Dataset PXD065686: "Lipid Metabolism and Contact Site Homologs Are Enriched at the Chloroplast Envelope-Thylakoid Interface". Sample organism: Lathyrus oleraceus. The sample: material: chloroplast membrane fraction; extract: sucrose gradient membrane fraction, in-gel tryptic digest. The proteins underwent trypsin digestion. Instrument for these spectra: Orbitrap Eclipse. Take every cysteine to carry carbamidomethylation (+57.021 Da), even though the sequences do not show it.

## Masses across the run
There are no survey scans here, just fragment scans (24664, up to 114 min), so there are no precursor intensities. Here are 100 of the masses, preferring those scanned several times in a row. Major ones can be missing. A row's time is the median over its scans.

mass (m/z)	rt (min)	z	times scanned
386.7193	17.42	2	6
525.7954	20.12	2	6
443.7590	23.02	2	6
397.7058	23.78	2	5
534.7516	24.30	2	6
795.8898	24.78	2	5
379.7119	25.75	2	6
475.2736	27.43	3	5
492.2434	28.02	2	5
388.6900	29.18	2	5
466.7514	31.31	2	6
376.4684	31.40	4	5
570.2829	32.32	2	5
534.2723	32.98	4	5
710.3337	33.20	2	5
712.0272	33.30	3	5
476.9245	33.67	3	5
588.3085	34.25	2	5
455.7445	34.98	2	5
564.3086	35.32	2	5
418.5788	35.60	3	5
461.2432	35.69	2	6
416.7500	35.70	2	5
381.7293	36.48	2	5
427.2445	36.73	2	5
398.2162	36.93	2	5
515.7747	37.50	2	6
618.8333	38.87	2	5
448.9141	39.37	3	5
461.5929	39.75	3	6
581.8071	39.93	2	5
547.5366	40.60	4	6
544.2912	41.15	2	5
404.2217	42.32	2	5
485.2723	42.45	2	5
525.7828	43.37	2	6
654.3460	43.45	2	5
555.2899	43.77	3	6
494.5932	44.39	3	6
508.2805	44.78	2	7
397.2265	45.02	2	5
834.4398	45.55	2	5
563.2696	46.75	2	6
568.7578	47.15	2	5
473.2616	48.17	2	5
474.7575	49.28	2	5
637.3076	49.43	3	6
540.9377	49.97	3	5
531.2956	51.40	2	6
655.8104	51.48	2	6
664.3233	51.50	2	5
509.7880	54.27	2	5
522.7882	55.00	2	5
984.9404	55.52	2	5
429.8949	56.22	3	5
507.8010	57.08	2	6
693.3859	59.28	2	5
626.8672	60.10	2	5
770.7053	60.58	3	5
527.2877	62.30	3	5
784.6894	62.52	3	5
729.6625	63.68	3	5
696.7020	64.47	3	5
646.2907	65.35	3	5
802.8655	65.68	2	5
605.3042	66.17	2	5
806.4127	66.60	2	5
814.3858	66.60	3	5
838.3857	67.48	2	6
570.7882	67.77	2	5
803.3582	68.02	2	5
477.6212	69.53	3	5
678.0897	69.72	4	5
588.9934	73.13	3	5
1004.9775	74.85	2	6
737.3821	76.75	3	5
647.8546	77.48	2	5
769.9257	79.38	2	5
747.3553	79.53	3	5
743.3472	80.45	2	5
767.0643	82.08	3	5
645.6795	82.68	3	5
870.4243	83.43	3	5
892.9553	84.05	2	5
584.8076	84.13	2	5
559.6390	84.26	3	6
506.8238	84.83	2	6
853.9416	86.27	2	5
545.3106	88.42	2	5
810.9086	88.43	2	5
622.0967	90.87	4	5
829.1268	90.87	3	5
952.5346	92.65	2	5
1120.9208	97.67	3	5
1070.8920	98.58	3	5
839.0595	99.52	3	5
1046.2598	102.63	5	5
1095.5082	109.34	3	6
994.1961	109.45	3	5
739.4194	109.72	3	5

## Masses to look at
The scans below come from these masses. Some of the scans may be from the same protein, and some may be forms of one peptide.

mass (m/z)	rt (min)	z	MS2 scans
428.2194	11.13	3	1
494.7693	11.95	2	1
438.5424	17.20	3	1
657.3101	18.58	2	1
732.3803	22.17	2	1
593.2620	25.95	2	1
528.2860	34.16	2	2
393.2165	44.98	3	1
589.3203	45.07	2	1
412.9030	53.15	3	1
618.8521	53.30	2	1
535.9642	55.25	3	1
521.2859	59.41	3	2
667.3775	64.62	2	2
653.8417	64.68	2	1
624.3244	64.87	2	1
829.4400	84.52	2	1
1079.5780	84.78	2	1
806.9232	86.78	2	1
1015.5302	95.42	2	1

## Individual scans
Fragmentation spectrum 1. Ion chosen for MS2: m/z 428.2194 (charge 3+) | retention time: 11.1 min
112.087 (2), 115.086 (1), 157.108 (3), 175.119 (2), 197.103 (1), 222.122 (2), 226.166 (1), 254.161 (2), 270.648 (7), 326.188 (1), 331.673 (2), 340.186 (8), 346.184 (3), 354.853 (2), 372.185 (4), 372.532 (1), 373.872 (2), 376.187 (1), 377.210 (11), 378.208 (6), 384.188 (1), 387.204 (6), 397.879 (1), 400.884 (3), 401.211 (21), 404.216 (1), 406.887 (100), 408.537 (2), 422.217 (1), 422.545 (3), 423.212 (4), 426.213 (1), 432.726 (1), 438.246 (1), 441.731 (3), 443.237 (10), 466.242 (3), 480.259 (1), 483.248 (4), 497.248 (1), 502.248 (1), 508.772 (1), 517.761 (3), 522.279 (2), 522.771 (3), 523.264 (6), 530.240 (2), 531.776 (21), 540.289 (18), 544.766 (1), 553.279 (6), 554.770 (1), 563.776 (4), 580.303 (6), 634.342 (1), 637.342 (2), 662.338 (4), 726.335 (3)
Match: RPM[Oxidation]EGRPPGGGR (99%)
Ion assignments:
112.087  R-NH3 immonium
157.108  y1-H2O+
175.119  y1+
222.122  y5++
226.166  a2+
254.161  b2+
270.648  y6++
340.186  y7-NH3++
346.184  y4+
372.185  b6++
376.187  y11+++
377.210  y8++
406.887  prec-CH4SO+++
422.217  prec-H2O+++
422.545  prec-NH3+++
426.213  y5-NH3+
432.726  y9-H2O++
441.731  y9++
443.237  y5+
466.242  b4-CH4SO+
502.248  a4+
523.264  y6-NH3+
530.240  b4+
531.776  y11-CH4SO++
540.289  y6+
554.770  b11++
563.776  y11++
726.335  b6-NH3+

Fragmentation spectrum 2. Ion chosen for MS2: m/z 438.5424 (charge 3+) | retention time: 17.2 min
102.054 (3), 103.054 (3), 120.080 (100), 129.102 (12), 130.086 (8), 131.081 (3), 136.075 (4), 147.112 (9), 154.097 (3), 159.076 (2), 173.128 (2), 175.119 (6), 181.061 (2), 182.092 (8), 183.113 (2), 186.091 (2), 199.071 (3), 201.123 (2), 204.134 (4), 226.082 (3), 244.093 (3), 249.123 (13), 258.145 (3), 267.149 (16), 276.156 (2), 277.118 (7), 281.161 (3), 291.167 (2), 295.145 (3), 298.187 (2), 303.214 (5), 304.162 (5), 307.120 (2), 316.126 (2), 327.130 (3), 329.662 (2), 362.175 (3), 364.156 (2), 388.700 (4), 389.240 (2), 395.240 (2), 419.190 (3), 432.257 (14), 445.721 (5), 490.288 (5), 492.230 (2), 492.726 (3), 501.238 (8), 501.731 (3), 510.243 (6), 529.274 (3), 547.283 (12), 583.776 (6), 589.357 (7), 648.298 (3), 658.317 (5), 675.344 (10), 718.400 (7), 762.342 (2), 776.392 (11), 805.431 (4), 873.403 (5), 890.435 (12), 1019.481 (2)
Match: FFENTQDERK (99%)
Ion assignments:
102.054  E immonium
120.080  F immonium
129.102  y1-H2O+
130.086  y1-NH3+
147.112  y1+
226.082  int. EN-H2O
244.093  int. EN
249.123  int. FE-CO
267.149  a2+
277.118  int. FE
295.145  b2+
303.214  y2+
329.662  y5-NH3++
388.700  y6++
432.257  y3+
445.721  y7++
501.238  y8-H2O++
501.731  y8-NH3++
510.243  y8++
529.274  y4-H2O+
547.283  y4+
583.776  y9++
658.317  y5-NH3+
675.344  y5+
776.392  y6+
873.403  y7-NH3+
890.435  y7+
1019.481  y8+

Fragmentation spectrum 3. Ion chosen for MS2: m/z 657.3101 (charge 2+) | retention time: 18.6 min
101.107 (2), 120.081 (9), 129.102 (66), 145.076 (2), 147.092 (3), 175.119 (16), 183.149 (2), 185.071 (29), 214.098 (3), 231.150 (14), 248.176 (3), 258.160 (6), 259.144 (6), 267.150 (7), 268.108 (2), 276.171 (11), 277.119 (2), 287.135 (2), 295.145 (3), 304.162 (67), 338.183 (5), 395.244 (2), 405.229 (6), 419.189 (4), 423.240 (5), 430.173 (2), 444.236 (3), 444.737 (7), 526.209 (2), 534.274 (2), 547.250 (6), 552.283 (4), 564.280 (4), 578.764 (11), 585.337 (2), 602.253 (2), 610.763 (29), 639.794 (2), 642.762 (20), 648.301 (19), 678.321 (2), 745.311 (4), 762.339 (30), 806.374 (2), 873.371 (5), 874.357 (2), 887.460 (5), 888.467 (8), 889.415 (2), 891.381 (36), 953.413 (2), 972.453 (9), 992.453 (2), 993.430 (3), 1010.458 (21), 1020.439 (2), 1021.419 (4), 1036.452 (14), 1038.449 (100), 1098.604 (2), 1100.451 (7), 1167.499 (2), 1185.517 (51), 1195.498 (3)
Match: KFFENTQDER (99%)
Ion assignments:
101.107  a1+
120.081  F immonium
175.119  y1+
248.176  a2+
258.160  b2-H2O+
259.144  b2-NH3+
267.150  int. FF-CO
276.171  b2+
277.119  int. FE
287.135  y2-NH3+
295.145  int. FF
304.162  y2+
395.244  a3+
405.229  b3-H2O+
419.189  y3+
423.240  b3+
534.274  b4-H2O+
547.250  y4+
552.283  b4+
648.301  y5+
745.311  y6-NH3+
762.339  y6+
873.371  y7-H2O+
874.357  y7-NH3+
891.381  y7+
992.453  b8-H2O+
993.430  b8-NH3+
1010.458  b8+
1020.439  y8-H2O+
1021.419  y8-NH3+
1038.449  y8+
1167.499  y9-H2O+
1185.517  y9+

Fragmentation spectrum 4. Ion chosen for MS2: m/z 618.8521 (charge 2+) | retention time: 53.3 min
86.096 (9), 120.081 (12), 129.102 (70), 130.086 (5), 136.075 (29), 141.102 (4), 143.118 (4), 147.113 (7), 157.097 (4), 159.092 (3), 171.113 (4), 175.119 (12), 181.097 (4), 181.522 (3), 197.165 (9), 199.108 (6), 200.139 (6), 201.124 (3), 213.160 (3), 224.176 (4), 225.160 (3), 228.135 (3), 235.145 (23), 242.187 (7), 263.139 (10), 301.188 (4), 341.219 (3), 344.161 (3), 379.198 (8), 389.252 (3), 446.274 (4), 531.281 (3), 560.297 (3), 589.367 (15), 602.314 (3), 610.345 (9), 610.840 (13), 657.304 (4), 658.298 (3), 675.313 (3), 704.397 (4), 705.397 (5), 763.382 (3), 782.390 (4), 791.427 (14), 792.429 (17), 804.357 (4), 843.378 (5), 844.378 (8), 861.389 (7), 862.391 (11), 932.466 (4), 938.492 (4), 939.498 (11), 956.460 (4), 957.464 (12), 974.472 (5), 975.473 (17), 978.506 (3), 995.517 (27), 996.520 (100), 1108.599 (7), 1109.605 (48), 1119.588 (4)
Match: KLGFSDSIITR (99%)
Ion assignments:
86.096  L/I immonium
120.081  F immonium
175.119  y1+
224.176  b2-H2O+
225.160  b2-NH3+
242.187  b2+
389.252  y3+
446.274  b4+
589.367  y5+
610.345  prec-NH3++
704.397  y6+
791.427  y7+
938.492  y8+
995.517  y9+
1108.599  y10+

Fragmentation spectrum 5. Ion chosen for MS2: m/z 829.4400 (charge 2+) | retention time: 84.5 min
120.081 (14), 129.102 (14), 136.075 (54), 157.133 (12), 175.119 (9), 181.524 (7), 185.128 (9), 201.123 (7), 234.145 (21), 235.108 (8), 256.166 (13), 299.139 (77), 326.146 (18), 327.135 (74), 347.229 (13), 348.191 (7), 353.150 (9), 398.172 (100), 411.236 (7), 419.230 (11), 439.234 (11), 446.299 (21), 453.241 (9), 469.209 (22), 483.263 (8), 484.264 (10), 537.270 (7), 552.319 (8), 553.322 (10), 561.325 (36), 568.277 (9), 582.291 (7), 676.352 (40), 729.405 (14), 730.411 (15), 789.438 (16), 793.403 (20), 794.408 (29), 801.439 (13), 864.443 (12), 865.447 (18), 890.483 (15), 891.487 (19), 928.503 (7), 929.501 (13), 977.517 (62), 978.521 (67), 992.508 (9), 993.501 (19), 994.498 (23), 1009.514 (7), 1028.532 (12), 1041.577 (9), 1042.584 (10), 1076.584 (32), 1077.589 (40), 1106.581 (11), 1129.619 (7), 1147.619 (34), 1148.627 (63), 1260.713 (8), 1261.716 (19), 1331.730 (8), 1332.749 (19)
Match: YYAIAVSTLN[Deamidated]DVLSK (99%)
Ion assignments:
129.102  y1-H2O+
136.075  Y immonium
157.133  int. AI-CO
185.128  int. AI
201.123  int. LS
234.145  y2+
235.108  int. YA
256.166  int. AIA
299.139  a2+
327.135  b2+
347.229  y3+
348.191  int. YAI
398.172  b3+
419.230  int. YAIA
446.299  y4+
561.325  y5+
582.291  b5+
676.352  y6+
789.438  y7+
890.483  y8+
977.517  y9+
978.521  y9+ 13C
1076.584  y10+
1077.589  y10+ 13C
1129.619  y11-H2O+
1147.619  y11+
1260.713  y12+
1331.730  y13+

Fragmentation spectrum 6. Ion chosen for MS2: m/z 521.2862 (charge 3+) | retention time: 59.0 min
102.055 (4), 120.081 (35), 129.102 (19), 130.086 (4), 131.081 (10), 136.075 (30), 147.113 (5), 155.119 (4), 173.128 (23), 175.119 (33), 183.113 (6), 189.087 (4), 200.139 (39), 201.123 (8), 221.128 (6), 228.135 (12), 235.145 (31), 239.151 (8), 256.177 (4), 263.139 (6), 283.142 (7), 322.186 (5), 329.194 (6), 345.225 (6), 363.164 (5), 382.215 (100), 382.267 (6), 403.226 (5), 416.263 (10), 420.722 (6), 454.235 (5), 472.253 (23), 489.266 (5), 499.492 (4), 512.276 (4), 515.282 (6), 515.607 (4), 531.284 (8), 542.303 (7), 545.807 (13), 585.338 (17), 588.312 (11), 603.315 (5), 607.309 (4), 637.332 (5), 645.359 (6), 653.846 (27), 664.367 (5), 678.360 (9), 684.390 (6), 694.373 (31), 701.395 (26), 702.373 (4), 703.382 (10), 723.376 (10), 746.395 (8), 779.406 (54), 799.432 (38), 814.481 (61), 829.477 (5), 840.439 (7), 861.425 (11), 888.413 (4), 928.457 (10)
Match: VRTDIVDGFRLDR (99%)
Ion assignments:
120.081  b2-NH3++
175.119  y1+
239.151  b2-NH3+
256.177  b2+
382.215  y6++
403.226  y3+
454.235  b4-H2O+
472.253  b4+
489.266  y8++
515.282  prec-H2O+++
515.607  prec-NH3+++
542.303  y4-NH3+
545.807  y9++
585.338  b5+
603.315  y10++
653.846  y11++
694.373  b12++
723.376  y12-NH3++
746.395  y6-NH3+
799.432  b7+
861.425  y7-NH3+

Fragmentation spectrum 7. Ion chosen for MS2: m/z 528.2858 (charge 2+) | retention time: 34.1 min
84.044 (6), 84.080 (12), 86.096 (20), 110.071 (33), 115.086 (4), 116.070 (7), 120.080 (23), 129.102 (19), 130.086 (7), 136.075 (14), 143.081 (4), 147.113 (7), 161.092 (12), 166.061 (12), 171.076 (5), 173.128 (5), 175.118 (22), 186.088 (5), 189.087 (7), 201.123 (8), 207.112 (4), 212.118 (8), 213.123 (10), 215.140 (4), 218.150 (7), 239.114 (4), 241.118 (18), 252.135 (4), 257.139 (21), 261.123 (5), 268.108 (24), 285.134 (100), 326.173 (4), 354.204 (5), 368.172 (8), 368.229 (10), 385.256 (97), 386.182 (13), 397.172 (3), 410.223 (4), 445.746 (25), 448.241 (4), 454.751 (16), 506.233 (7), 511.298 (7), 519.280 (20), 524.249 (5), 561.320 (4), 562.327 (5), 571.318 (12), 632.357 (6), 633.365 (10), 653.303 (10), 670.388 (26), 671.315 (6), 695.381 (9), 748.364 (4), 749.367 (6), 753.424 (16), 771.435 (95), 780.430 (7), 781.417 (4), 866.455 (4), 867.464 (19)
Match: FHTVADPLR (99%)
Ion assignments:
86.096  L/I immonium
110.071  H immonium
120.080  F immonium
173.128  int. TV-CO
175.118  y1+
201.123  int. TV
239.114  int. HT
257.139  a2+
285.134  b2+
326.173  int. DPL
368.172  b3-H2O+
368.229  y3-NH3+
385.256  y3+
386.182  b3+
445.746  y8-H2O++
454.751  y8++
519.280  prec-H2O++
571.318  y5+
653.303  b6-H2O+
670.388  y6+
671.315  b6+
753.424  y7-H2O+
771.435  y7+

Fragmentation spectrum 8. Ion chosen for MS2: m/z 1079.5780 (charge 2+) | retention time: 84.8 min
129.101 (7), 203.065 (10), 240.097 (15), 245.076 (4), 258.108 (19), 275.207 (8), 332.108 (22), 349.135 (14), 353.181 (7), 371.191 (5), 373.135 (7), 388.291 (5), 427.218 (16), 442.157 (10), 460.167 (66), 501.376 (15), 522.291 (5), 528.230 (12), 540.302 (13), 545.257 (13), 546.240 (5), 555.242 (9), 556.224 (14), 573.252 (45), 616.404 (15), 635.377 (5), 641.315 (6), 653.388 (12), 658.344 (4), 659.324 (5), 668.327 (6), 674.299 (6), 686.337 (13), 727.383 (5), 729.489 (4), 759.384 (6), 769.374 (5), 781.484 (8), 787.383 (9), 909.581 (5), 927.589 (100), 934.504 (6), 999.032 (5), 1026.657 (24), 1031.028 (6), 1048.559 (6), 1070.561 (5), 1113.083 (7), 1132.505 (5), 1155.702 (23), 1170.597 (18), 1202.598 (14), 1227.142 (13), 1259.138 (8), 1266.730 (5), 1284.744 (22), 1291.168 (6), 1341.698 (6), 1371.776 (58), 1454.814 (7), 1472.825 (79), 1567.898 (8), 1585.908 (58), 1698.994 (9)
Match: SDEQILTSEEVPTIDLLKK (99%)
Ion assignments:
129.101  y1-H2O+
203.065  b2+
240.097  int. EQ-H2O
245.076  int. DE
258.108  int. EQ
275.207  y2+
332.108  b3+
353.181  int. EQI-H2O
371.191  int. EQI
373.135  int. DEQ
388.291  y3+
427.218  int. EVPT
442.157  b4-H2O+
460.167  b4+
501.376  y4+
540.302  int. PTIDL
545.257  a5+
555.242  b5-H2O+
556.224  b5-NH3+
573.252  b5+
616.404  y5+
653.388  int. PTIDLL
658.344  a6+
668.327  b6-H2O+
686.337  b6+
729.489  y6+
759.384  a7+
769.374  b7-H2O+
787.383  b7+
909.581  y8-H2O+
927.589  y8+
1026.657  y9+
1132.505  b10+
1155.702  y10+
1266.730  y11-H2O+
1284.744  y11+
1371.776  y12+
1454.814  y13-H2O+
1472.825  y13+
1567.898  y14-H2O+
1585.908  y14+
1698.994  y15+

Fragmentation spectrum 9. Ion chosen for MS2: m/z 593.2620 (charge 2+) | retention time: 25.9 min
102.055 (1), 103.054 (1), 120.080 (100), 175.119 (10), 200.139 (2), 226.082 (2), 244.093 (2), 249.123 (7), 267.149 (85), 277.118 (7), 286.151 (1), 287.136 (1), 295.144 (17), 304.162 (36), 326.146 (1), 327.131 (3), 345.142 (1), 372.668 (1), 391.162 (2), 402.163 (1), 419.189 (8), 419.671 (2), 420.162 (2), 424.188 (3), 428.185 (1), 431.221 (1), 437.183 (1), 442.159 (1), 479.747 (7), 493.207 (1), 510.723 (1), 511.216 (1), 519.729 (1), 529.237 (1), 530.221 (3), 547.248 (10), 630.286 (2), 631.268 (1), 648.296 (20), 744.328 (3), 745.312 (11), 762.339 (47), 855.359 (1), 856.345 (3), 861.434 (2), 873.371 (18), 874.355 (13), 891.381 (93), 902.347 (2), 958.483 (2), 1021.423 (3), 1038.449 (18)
Relative to scan 2, the neutral mass is about 128.10 Da lighter. The peaks in common include that scan's b2+. Moved by the same mass: scan 2's y2+ to 175.119 (y1+ here), y3+ to 304.162 (y2+ here), y4+ to 419.189 (y3+ here), y5+ to 547.248 (y4+ here), y6+ to 648.296 (y5+ here).
Match: FFENTQDER (99%)
Ion assignments:
102.055  E immonium
120.080  F immonium
175.119  y1+
226.082  int. EN-H2O
244.093  int. EN
249.123  int. FE-CO
267.149  a2+
277.118  int. FE
286.151  y2-H2O+
287.136  y2-NH3+
295.144  b2+
304.162  y2+
327.131  int. ENT-H2O
345.142  int. ENT
372.668  y6-H2O++
391.162  int. FEN
402.163  y3-NH3+
419.189  y3+
424.188  b3+
510.723  y8-H2O++
511.216  y8-NH3++
519.729  y8++
529.237  y4-H2O+
530.221  y4-NH3+
547.248  y4+
630.286  y5-H2O+
631.268  y5-NH3+
648.296  y5+
744.328  y6-H2O+
745.312  y6-NH3+
762.339  y6+
873.371  y7-H2O+
874.355  y7-NH3+
891.381  y7+
1021.423  y8-NH3+
1038.449  y8+

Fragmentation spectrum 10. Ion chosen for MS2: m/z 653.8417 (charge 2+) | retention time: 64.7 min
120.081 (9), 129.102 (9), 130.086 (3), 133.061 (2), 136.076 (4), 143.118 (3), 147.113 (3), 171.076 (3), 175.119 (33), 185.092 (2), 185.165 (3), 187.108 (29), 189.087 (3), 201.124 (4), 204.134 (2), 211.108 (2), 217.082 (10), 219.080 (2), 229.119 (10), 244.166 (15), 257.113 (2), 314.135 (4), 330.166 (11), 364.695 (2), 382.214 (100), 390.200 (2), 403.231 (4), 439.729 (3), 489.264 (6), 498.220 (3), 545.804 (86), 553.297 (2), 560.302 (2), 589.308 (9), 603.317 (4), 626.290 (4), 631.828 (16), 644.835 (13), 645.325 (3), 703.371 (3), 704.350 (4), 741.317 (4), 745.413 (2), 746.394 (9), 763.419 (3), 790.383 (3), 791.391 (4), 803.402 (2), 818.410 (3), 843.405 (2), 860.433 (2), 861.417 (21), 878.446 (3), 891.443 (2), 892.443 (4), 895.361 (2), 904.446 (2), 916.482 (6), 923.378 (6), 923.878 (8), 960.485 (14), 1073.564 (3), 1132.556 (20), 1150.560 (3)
Compared with scan 6, this peptide measures about 255.17 Da lighter. Recurring here: that scan's y1+, y3+, y6++, y8++, y9++ and y10++. Shifted by that mass: scan 6's b4+ to 217.082 (b2+ here), b5+ to 330.166 (b3+ here).
Match: TDIVDGFRLDR (99%)
Ion assignments:
120.081  F immonium
175.119  y1+
189.087  a2+
201.124  int. DI-CO
217.082  b2+
229.119  int. DI
330.166  b3+
382.214  y6++
403.231  y3+
439.729  y7++
489.264  y8++
545.804  y9++
603.317  y10++
644.835  prec-H2O++
645.325  prec-NH3++
745.413  y6-H2O+
746.394  y6-NH3+
763.419  y6+
860.433  y7-H2O+
861.417  y7-NH3+
878.446  y7+
904.446  b8+
960.485  y8-NH3+
1073.564  y9-NH3+
1132.556  b10+

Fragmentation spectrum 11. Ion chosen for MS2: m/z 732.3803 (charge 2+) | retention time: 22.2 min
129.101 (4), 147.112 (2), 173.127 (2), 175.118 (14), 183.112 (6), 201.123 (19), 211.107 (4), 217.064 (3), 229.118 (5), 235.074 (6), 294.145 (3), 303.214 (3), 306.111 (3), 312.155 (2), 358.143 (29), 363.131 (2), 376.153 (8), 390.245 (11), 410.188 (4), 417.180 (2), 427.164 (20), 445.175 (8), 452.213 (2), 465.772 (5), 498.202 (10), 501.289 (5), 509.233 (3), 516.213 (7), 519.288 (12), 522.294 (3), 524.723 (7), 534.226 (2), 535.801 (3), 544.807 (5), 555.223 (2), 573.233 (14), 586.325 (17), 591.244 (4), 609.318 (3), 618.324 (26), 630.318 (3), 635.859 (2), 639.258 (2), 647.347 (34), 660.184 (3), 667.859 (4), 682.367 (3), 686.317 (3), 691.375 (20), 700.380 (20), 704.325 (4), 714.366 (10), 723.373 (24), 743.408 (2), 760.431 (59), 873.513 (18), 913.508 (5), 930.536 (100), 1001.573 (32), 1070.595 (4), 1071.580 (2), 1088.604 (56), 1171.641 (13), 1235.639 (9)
Match: EVM[Oxidation]SAGIIQESKR (99%)
Ion assignments:
175.118  y1+
201.123  a2+
211.107  b2-H2O+
217.064  int. M[Oxidation]S-H2O
229.118  b2+
235.074  int. M[Oxidation]S
303.214  y2+
306.111  int. M[Oxidation]SA
312.155  b3-CH4SO+
358.143  b3-H2O+
363.131  int. M[Oxidation]SAG
376.153  b3+
390.245  y3+
445.175  b4-H2O+
465.772  y8++
501.289  y9++
516.213  b5-H2O+
519.288  y4+
534.226  b5+
535.801  y10-H2O++
544.807  y10++
573.233  b6-H2O+
586.325  y11-CH4SO++
591.244  b6+
609.318  y11-H2O++
618.324  y11++
630.318  y5-NH3+
635.859  y12-CH4SO++
647.347  y5+
667.859  y12++
686.317  b7-H2O+
700.380  prec-CH4SO++
704.325  b7+
723.373  prec-H2O++
743.408  y6-NH3+
760.431  y6+
873.513  y7+
913.508  y8-NH3+
930.536  y8+
1001.573  y9+
1070.595  y10-H2O+
1071.580  y10-NH3+
1088.604  y10+
1171.641  y11-CH4SO+
1235.639  y11+

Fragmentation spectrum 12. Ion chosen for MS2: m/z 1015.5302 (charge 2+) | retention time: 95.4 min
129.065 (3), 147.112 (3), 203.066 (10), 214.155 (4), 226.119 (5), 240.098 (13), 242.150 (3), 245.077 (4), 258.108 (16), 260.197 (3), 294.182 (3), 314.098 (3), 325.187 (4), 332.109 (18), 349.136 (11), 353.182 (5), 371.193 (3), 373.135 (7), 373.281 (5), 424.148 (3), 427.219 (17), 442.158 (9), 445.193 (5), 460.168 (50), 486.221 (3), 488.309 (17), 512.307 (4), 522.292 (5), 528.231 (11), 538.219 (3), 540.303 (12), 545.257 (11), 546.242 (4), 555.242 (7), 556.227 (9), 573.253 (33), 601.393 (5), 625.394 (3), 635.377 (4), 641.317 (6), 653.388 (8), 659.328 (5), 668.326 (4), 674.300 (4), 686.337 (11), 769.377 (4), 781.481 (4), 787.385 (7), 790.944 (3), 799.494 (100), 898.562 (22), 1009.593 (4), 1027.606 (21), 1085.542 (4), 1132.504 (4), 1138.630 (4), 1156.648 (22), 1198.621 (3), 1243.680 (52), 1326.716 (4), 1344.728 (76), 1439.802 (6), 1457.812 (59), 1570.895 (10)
Against scan 8, the neutral mass is about 128.10 Da lighter. Recurring here: that scan's b2+, b3+, b4+, b5+, b6+, b7+ and b10+. Moved by the same mass: that scan's y2+ to 147.112 (y1+ here), y3+ to 260.197 (y2+ here), y4+ to 373.281 (y3+ here), y5+ to 488.309 (y4+ here), y6+ to 601.393 (y5+ here).
Match: SDEQILTSEEVPTIDLLK (99%)
Ion assignments:
147.112  y1+
203.066  b2+
214.155  int. QI-CO
240.098  int. EQ-H2O
242.150  int. QI
245.077  int. DE
258.108  int. EQ
260.197  y2+
314.098  b3-H2O+
332.109  b3+
353.182  int. EQI-H2O
371.193  int. EQI
373.135  int. DEQ
373.281  y3+
427.219  int. EVPT
442.158  b4-H2O+
445.193  int. SEEV
460.168  b4+
486.221  int. DEQI
488.309  y4+
540.303  int. PTIDL
545.257  a5+
555.242  b5-H2O+
556.227  b5-NH3+
573.253  b5+
601.393  y5+
653.388  int. PTIDLL
668.326  b6-H2O+
686.337  b6+
769.377  b7-H2O+
781.481  y7-H2O+
787.385  b7+
799.494  y7+
898.562  y8+
1009.593  y9-H2O+
1027.606  y9+
1132.504  b10+
1138.630  y10-H2O+
1156.648  y10+
1243.680  y11+
1326.716  y12-H2O+
1344.728  y12+
1439.802  y13-H2O+
1457.812  y13+
1570.895  y14+

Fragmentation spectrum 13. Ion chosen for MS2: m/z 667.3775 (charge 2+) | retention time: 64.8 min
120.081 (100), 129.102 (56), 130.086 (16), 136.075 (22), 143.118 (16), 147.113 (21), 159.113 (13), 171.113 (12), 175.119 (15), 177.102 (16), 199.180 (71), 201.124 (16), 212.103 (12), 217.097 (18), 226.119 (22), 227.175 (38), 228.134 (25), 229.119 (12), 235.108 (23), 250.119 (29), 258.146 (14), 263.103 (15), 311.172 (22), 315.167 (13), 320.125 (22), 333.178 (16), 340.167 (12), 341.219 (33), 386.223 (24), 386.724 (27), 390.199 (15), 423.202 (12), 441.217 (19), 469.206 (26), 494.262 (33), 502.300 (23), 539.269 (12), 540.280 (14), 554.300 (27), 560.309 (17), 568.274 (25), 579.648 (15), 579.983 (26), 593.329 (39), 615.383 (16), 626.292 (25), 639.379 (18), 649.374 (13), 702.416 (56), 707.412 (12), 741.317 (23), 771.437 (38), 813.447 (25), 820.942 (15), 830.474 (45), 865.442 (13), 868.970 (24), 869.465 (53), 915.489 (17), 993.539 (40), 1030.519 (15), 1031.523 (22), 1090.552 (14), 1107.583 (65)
Match: LLNYQSLNLQK (99%)
Ion assignments:
129.102  y1-H2O+
130.086  y1-NH3+
136.075  Y immonium
147.113  y1+
199.180  a2+
227.175  b2+
258.146  y2-NH3+
315.167  int. SLN
341.219  b3+
502.300  y4+
554.300  y9++
615.383  y5+
702.416  y6+
813.447  y7-NH3+
830.474  y7+
993.539  y8+
1090.552  y9-NH3+
1107.583  y9+
Likely co-fragmented peptide: FDPPEGIVIDGSPNVKGEK/3 at m/z 666.68, with b2+ 263.103, y3+ 333.178, y7+ 771.437, y9+ 915.489, y10+ 1030.519

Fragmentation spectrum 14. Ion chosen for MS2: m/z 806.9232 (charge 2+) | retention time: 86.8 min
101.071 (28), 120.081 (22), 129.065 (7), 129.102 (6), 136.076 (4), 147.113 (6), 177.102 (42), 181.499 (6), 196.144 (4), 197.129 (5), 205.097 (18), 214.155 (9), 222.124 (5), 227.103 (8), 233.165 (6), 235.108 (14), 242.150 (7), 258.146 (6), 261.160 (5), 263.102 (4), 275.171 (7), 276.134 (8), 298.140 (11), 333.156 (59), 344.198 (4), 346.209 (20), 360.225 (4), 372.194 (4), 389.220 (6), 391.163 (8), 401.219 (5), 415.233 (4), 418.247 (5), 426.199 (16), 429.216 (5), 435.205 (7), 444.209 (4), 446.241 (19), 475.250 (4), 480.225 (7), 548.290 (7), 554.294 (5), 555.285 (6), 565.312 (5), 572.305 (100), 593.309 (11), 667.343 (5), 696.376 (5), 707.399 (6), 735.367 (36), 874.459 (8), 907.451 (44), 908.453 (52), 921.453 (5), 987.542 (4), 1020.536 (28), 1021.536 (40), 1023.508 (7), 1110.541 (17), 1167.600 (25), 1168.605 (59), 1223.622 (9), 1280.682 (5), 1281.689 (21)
Match: GFQIFITAYPEAQK (99%)
Ion assignments:
101.071  Q immonium
120.081  F immonium
129.102  y1-H2O+
136.076  Y immonium
147.113  y1+
177.102  a2+
205.097  b2+
214.155  int. QI-CO
227.103  int. PE
233.165  int. IF-CO
235.108  int. AY
242.150  int. QI
258.146  y2-NH3+
261.160  int. IF
275.171  y2+
276.134  int. FQ
298.140  int. PEA
333.156  b3+
346.209  y3+
389.220  int. FQI
418.247  a4+
426.199  int. PEAQ
429.216  b4-NH3+
446.241  b4+
475.250  y4+
554.294  y5-H2O+
565.312  a5+
572.305  y5+
593.309  b5+
735.367  y6+
907.451  y8+
1020.536  y9+
1167.600  y10+
1280.682  y11+

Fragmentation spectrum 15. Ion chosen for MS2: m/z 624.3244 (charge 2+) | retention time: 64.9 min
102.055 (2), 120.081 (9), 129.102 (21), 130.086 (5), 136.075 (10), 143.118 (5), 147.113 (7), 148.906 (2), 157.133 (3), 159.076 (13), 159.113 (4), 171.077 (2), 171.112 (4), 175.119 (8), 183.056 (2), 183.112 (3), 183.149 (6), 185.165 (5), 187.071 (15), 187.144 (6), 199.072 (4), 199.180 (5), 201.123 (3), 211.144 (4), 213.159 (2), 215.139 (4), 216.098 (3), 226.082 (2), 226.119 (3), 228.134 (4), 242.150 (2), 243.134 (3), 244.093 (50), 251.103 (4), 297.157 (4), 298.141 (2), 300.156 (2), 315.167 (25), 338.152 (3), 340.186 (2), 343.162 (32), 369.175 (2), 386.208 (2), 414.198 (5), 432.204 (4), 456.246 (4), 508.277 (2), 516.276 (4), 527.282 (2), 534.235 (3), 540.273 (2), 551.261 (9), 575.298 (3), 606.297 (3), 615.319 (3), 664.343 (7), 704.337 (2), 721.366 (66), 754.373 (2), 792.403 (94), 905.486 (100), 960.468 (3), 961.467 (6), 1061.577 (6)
Match: unknown

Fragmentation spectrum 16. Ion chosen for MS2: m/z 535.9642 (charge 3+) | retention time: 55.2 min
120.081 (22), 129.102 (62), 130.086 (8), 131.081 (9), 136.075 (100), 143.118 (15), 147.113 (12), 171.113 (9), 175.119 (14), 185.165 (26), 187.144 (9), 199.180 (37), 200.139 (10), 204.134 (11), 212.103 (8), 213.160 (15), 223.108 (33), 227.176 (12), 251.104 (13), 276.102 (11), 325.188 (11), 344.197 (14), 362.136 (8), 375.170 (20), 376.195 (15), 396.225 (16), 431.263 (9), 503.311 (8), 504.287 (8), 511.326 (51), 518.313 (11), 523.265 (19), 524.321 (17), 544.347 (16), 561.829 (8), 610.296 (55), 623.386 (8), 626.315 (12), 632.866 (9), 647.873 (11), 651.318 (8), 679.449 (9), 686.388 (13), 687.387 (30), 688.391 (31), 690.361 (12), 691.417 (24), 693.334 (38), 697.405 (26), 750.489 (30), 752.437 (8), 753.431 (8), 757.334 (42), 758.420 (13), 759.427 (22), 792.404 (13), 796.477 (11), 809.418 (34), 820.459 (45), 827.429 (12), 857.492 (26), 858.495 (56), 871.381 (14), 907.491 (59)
Match: ILKPGGLAVM[Oxidation]SFSNR (99%)
Ion assignments:
120.081  F immonium
175.119  y1+
199.180  a2+
212.103  int. PGG
227.176  b2+
325.188  int. PGGL
376.195  y3+
396.225  int. PGGLA
523.265  y4+
610.296  y5+
626.315  y12++
679.449  b7+
690.361  y13++
693.334  y6-CH4SO+
750.489  b8+
757.334  y6+
792.404  y7-CH4SO+
Likely co-fragmented peptide: YSEFLNAVK/2 at m/z 535.78, with y1+ 147.113, b2+ 251.104, y4+ 431.263, y5+ 544.347, y6+ 691.417, y7+ 820.459, y8+ 907.491

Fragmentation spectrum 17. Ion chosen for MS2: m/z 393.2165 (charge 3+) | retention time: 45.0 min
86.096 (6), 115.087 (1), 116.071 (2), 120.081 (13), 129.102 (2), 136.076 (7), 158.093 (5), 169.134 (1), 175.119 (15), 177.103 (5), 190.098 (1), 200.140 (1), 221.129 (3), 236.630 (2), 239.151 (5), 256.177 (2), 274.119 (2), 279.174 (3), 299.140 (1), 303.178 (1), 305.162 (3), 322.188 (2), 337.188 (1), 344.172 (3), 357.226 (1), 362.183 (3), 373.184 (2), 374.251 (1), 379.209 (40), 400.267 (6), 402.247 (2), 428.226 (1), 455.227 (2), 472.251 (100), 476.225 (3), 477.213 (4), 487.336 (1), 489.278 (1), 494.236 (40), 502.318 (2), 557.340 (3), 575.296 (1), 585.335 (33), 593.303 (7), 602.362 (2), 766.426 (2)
Compared with scan 6, this peptide measures about 384.21 Da lighter. Shared peaks include scan 6's b2+, b4+, b5+ and y1+.
Match: VRTDIVDGFR (99%)
Ion assignments:
86.096  L/I immonium
120.081  b2-NH3++
158.093  y1-NH3+
175.119  y1+
236.630  b4++
239.151  b2-NH3+
256.177  b2+
305.162  y2-NH3+
322.188  y2+
357.226  b3+
362.183  y3-NH3+
373.184  int. RTD
379.209  y3+
455.227  b4-NH3+
472.251  b4+
476.225  y4-H2O+
477.213  y4-NH3+
494.236  y4+
557.340  a5+
575.296  y5-H2O+
585.335  b5+
593.303  y5+

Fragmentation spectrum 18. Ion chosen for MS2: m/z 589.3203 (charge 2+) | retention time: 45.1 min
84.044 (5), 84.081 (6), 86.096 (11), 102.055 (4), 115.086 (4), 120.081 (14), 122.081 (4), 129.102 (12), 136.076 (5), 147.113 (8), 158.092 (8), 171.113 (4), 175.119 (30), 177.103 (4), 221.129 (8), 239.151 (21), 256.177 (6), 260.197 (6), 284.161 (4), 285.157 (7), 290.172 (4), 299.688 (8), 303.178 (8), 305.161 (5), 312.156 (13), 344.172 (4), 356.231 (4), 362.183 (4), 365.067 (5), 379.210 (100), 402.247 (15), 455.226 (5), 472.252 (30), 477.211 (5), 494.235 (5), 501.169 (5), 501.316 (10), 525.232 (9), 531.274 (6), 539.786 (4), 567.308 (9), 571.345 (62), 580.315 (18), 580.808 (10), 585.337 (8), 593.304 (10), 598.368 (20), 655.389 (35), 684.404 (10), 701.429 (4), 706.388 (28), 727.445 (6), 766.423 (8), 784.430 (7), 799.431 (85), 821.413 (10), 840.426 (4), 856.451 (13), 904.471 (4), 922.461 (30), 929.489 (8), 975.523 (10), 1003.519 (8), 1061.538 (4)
The same neutral mass as scan 17, in a different charge state and at about the same time. Recurring here: scan 17's b2+, b4+, b5+, y1+, y3+, y4+ and y5+.
Match: VRTDIVDGFR (99%)
Ion assignments:
86.096  L/I immonium
120.081  F immonium
158.092  y1-NH3+
175.119  y1+
239.151  b2-NH3+
256.177  b2+
305.161  y2-NH3+
362.183  y3-NH3+
379.210  y3+
455.226  b4-NH3+
472.252  b4+
477.211  y4-NH3+
494.235  y4+
531.274  y9-NH3++
539.786  y9++
580.315  prec-H2O++
580.808  prec-NH3++
585.337  b5+
593.304  y5+
684.404  b6+
706.388  y6+
799.431  b7+
821.413  y7+
856.451  b8+
922.461  y8+
975.523  a9+
1003.519  b9+
1061.538  y9-NH3+

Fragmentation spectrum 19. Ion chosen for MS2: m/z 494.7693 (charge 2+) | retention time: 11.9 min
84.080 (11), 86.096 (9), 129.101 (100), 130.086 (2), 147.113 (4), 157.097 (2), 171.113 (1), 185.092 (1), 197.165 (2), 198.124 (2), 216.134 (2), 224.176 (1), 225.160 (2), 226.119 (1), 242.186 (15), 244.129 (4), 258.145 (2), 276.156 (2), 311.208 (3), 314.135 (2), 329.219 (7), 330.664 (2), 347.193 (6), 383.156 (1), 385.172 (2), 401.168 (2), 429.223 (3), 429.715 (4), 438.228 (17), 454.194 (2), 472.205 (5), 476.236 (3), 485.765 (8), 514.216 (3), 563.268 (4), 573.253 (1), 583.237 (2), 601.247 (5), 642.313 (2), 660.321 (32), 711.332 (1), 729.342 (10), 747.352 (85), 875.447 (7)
Match: IKSPSEAEK (99%)
Ion assignments:
84.080  K-NH3 immonium
86.096  L/I immonium
129.101  y1-H2O+
130.086  y1-NH3+
147.113  y1+
157.097  int. SP-CO
185.092  int. SP
198.124  int. KS-H2O
216.134  int. KS
224.176  b2-H2O+
225.160  b2-NH3+
242.186  b2+
258.145  y2-H2O+
276.156  y2+
311.208  b3-H2O+
314.135  int. PSE
329.219  b3+
330.664  y6++
347.193  y3+
385.172  int. PSEA
401.168  int. SPSE
429.223  y8-H2O++
429.715  y8-NH3++
438.228  y8++
476.236  y4+
485.765  prec-H2O++
514.216  int. PSEAE
563.268  y5+
642.313  y6-H2O+
660.321  y6+
729.342  y7-H2O+
747.352  y7+
875.447  y8+

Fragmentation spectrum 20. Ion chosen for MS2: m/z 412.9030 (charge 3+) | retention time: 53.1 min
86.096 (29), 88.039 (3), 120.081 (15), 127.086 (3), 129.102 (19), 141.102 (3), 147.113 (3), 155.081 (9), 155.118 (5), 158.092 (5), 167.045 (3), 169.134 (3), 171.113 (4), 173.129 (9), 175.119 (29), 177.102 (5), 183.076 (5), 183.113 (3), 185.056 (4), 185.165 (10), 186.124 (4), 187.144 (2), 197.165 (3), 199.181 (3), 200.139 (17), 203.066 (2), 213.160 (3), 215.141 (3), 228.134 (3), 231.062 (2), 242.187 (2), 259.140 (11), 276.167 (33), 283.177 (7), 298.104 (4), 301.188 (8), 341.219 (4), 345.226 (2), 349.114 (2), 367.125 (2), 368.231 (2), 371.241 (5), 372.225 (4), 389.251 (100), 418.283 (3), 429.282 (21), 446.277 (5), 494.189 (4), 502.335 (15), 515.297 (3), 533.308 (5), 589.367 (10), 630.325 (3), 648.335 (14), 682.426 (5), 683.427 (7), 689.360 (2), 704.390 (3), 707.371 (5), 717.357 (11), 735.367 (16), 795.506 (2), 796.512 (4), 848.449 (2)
Same neutral mass as scan 4, at another charge and at about the same time. Shared peaks include scan 4's b2+, b4+, y1+, y3+, y5+ and y6+.
Match: KLGFSDSIITR (99%)
Ion assignments:
86.096  L/I immonium
88.039  D immonium
120.081  F immonium
141.102  b3-H2O++
158.092  y1-NH3+
171.113  int. LG
175.119  y1+
185.056  int. SD-H2O
186.124  y3-H2O++
187.144  int. IT-CO
203.066  int. SD
215.141  int. IT
242.187  b2+
259.140  y2-NH3+
276.167  y2+
371.241  y3-H2O+
372.225  y3-NH3+
389.251  y3+
418.283  a4+
446.277  b4+
502.335  y4+
515.297  b5-H2O+
533.308  b5+
589.367  y5+
630.325  b6-H2O+
648.335  b6+
704.390  y6+
707.371  a7+
717.357  b7-H2O+
735.367  b7+
848.449  b8+
Likely co-fragmented peptide: NILVIGPVPGKK/3 at m/z 412.27, with y1+ 147.113, b2+ 228.134, b3+ 341.219, y4+ 429.282, y7+ 682.426, y8+ 795.506

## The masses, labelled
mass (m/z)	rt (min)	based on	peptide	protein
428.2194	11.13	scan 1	RPM[Oxidation]EGRPPGGGR	Uncharacterized protein (A0A9D5B5W8)
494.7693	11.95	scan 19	IKSPSEAEK	psbQ
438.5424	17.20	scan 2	FFENTQDERK	Uncharacterized protein (A0A9D5B5W8)
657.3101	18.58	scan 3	KFFENTQDER	Uncharacterized protein (A0A9D5B5W8)
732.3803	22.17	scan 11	EVM[Oxidation]SAGIIQESKR	Uncharacterized protein (A0A9D5B5W8)
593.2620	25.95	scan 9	FFENTQDER	Uncharacterized protein (A0A9D5B5W8)
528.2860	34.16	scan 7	FHTVADPLR	Amine oxidase domain-containing protein (A0A9D5BPR0)
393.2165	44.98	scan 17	VRTDIVDGFR	Amine oxidase domain-containing protein (A0A9D5BPR0)
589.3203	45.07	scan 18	VRTDIVDGFR	Amine oxidase domain-containing protein (A0A9D5BPR0)
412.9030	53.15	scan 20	KLGFSDSIITR	Amine oxidase domain-containing protein (A0A9D5BPR0)
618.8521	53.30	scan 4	KLGFSDSIITR	Amine oxidase domain-containing protein (A0A9D5BPR0)
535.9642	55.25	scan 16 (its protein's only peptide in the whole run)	ILKPGGLAVM[Oxidation]SFSNR	Methyltransferase type 11 domain-containing protein (A0A9D5BEE6) (rests on one peptide)
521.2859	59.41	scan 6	VRTDIVDGFRLDR	Amine oxidase domain-containing protein (A0A9D5BPR0)
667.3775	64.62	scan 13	LLNYQSLNLQK	Amine oxidase domain-containing protein (A0A9D5BPR0)
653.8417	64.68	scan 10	TDIVDGFRLDR	Amine oxidase domain-containing protein (A0A9D5BPR0)
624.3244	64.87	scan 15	unknown	-
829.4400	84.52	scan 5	YYAIAVSTLN[Deamidated]DVLSK	psbQ
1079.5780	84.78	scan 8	SDEQILTSEEVPTIDLLKK	Amine oxidase domain-containing protein (A0A9D5BPR0)
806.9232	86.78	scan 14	GFQIFITAYPEAQK	Amine oxidase domain-containing protein (A0A9D5BPR0)
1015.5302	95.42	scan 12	SDEQILTSEEVPTIDLLK	Amine oxidase domain-containing protein (A0A9D5BPR0)

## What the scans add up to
- Scans 1, 2, 3, 9 and 11: 5 peptides of Uncharacterized protein (KIW84_035357, A0A9D5B5W8). These scans cover residues 111-123, 125-135 and 153-164 of its 195 residues.
- Scans 4, 6, 7, 8, 10, 12, 13, 14, 17, 18 and 20: 9 peptides of Amine oxidase domain-containing protein (KIW84_015059, A0A9D5BPR0). These scans cover residues 82-119, 132-140 and 173-201 of its 330 residues.
- Scans 5 and 19: 2 peptides of 16 kDa subunit of oxygen evolving system of photosystem II (psbQ, Q7Y1T5). These scans cover residues 209-232 of its 234 residues.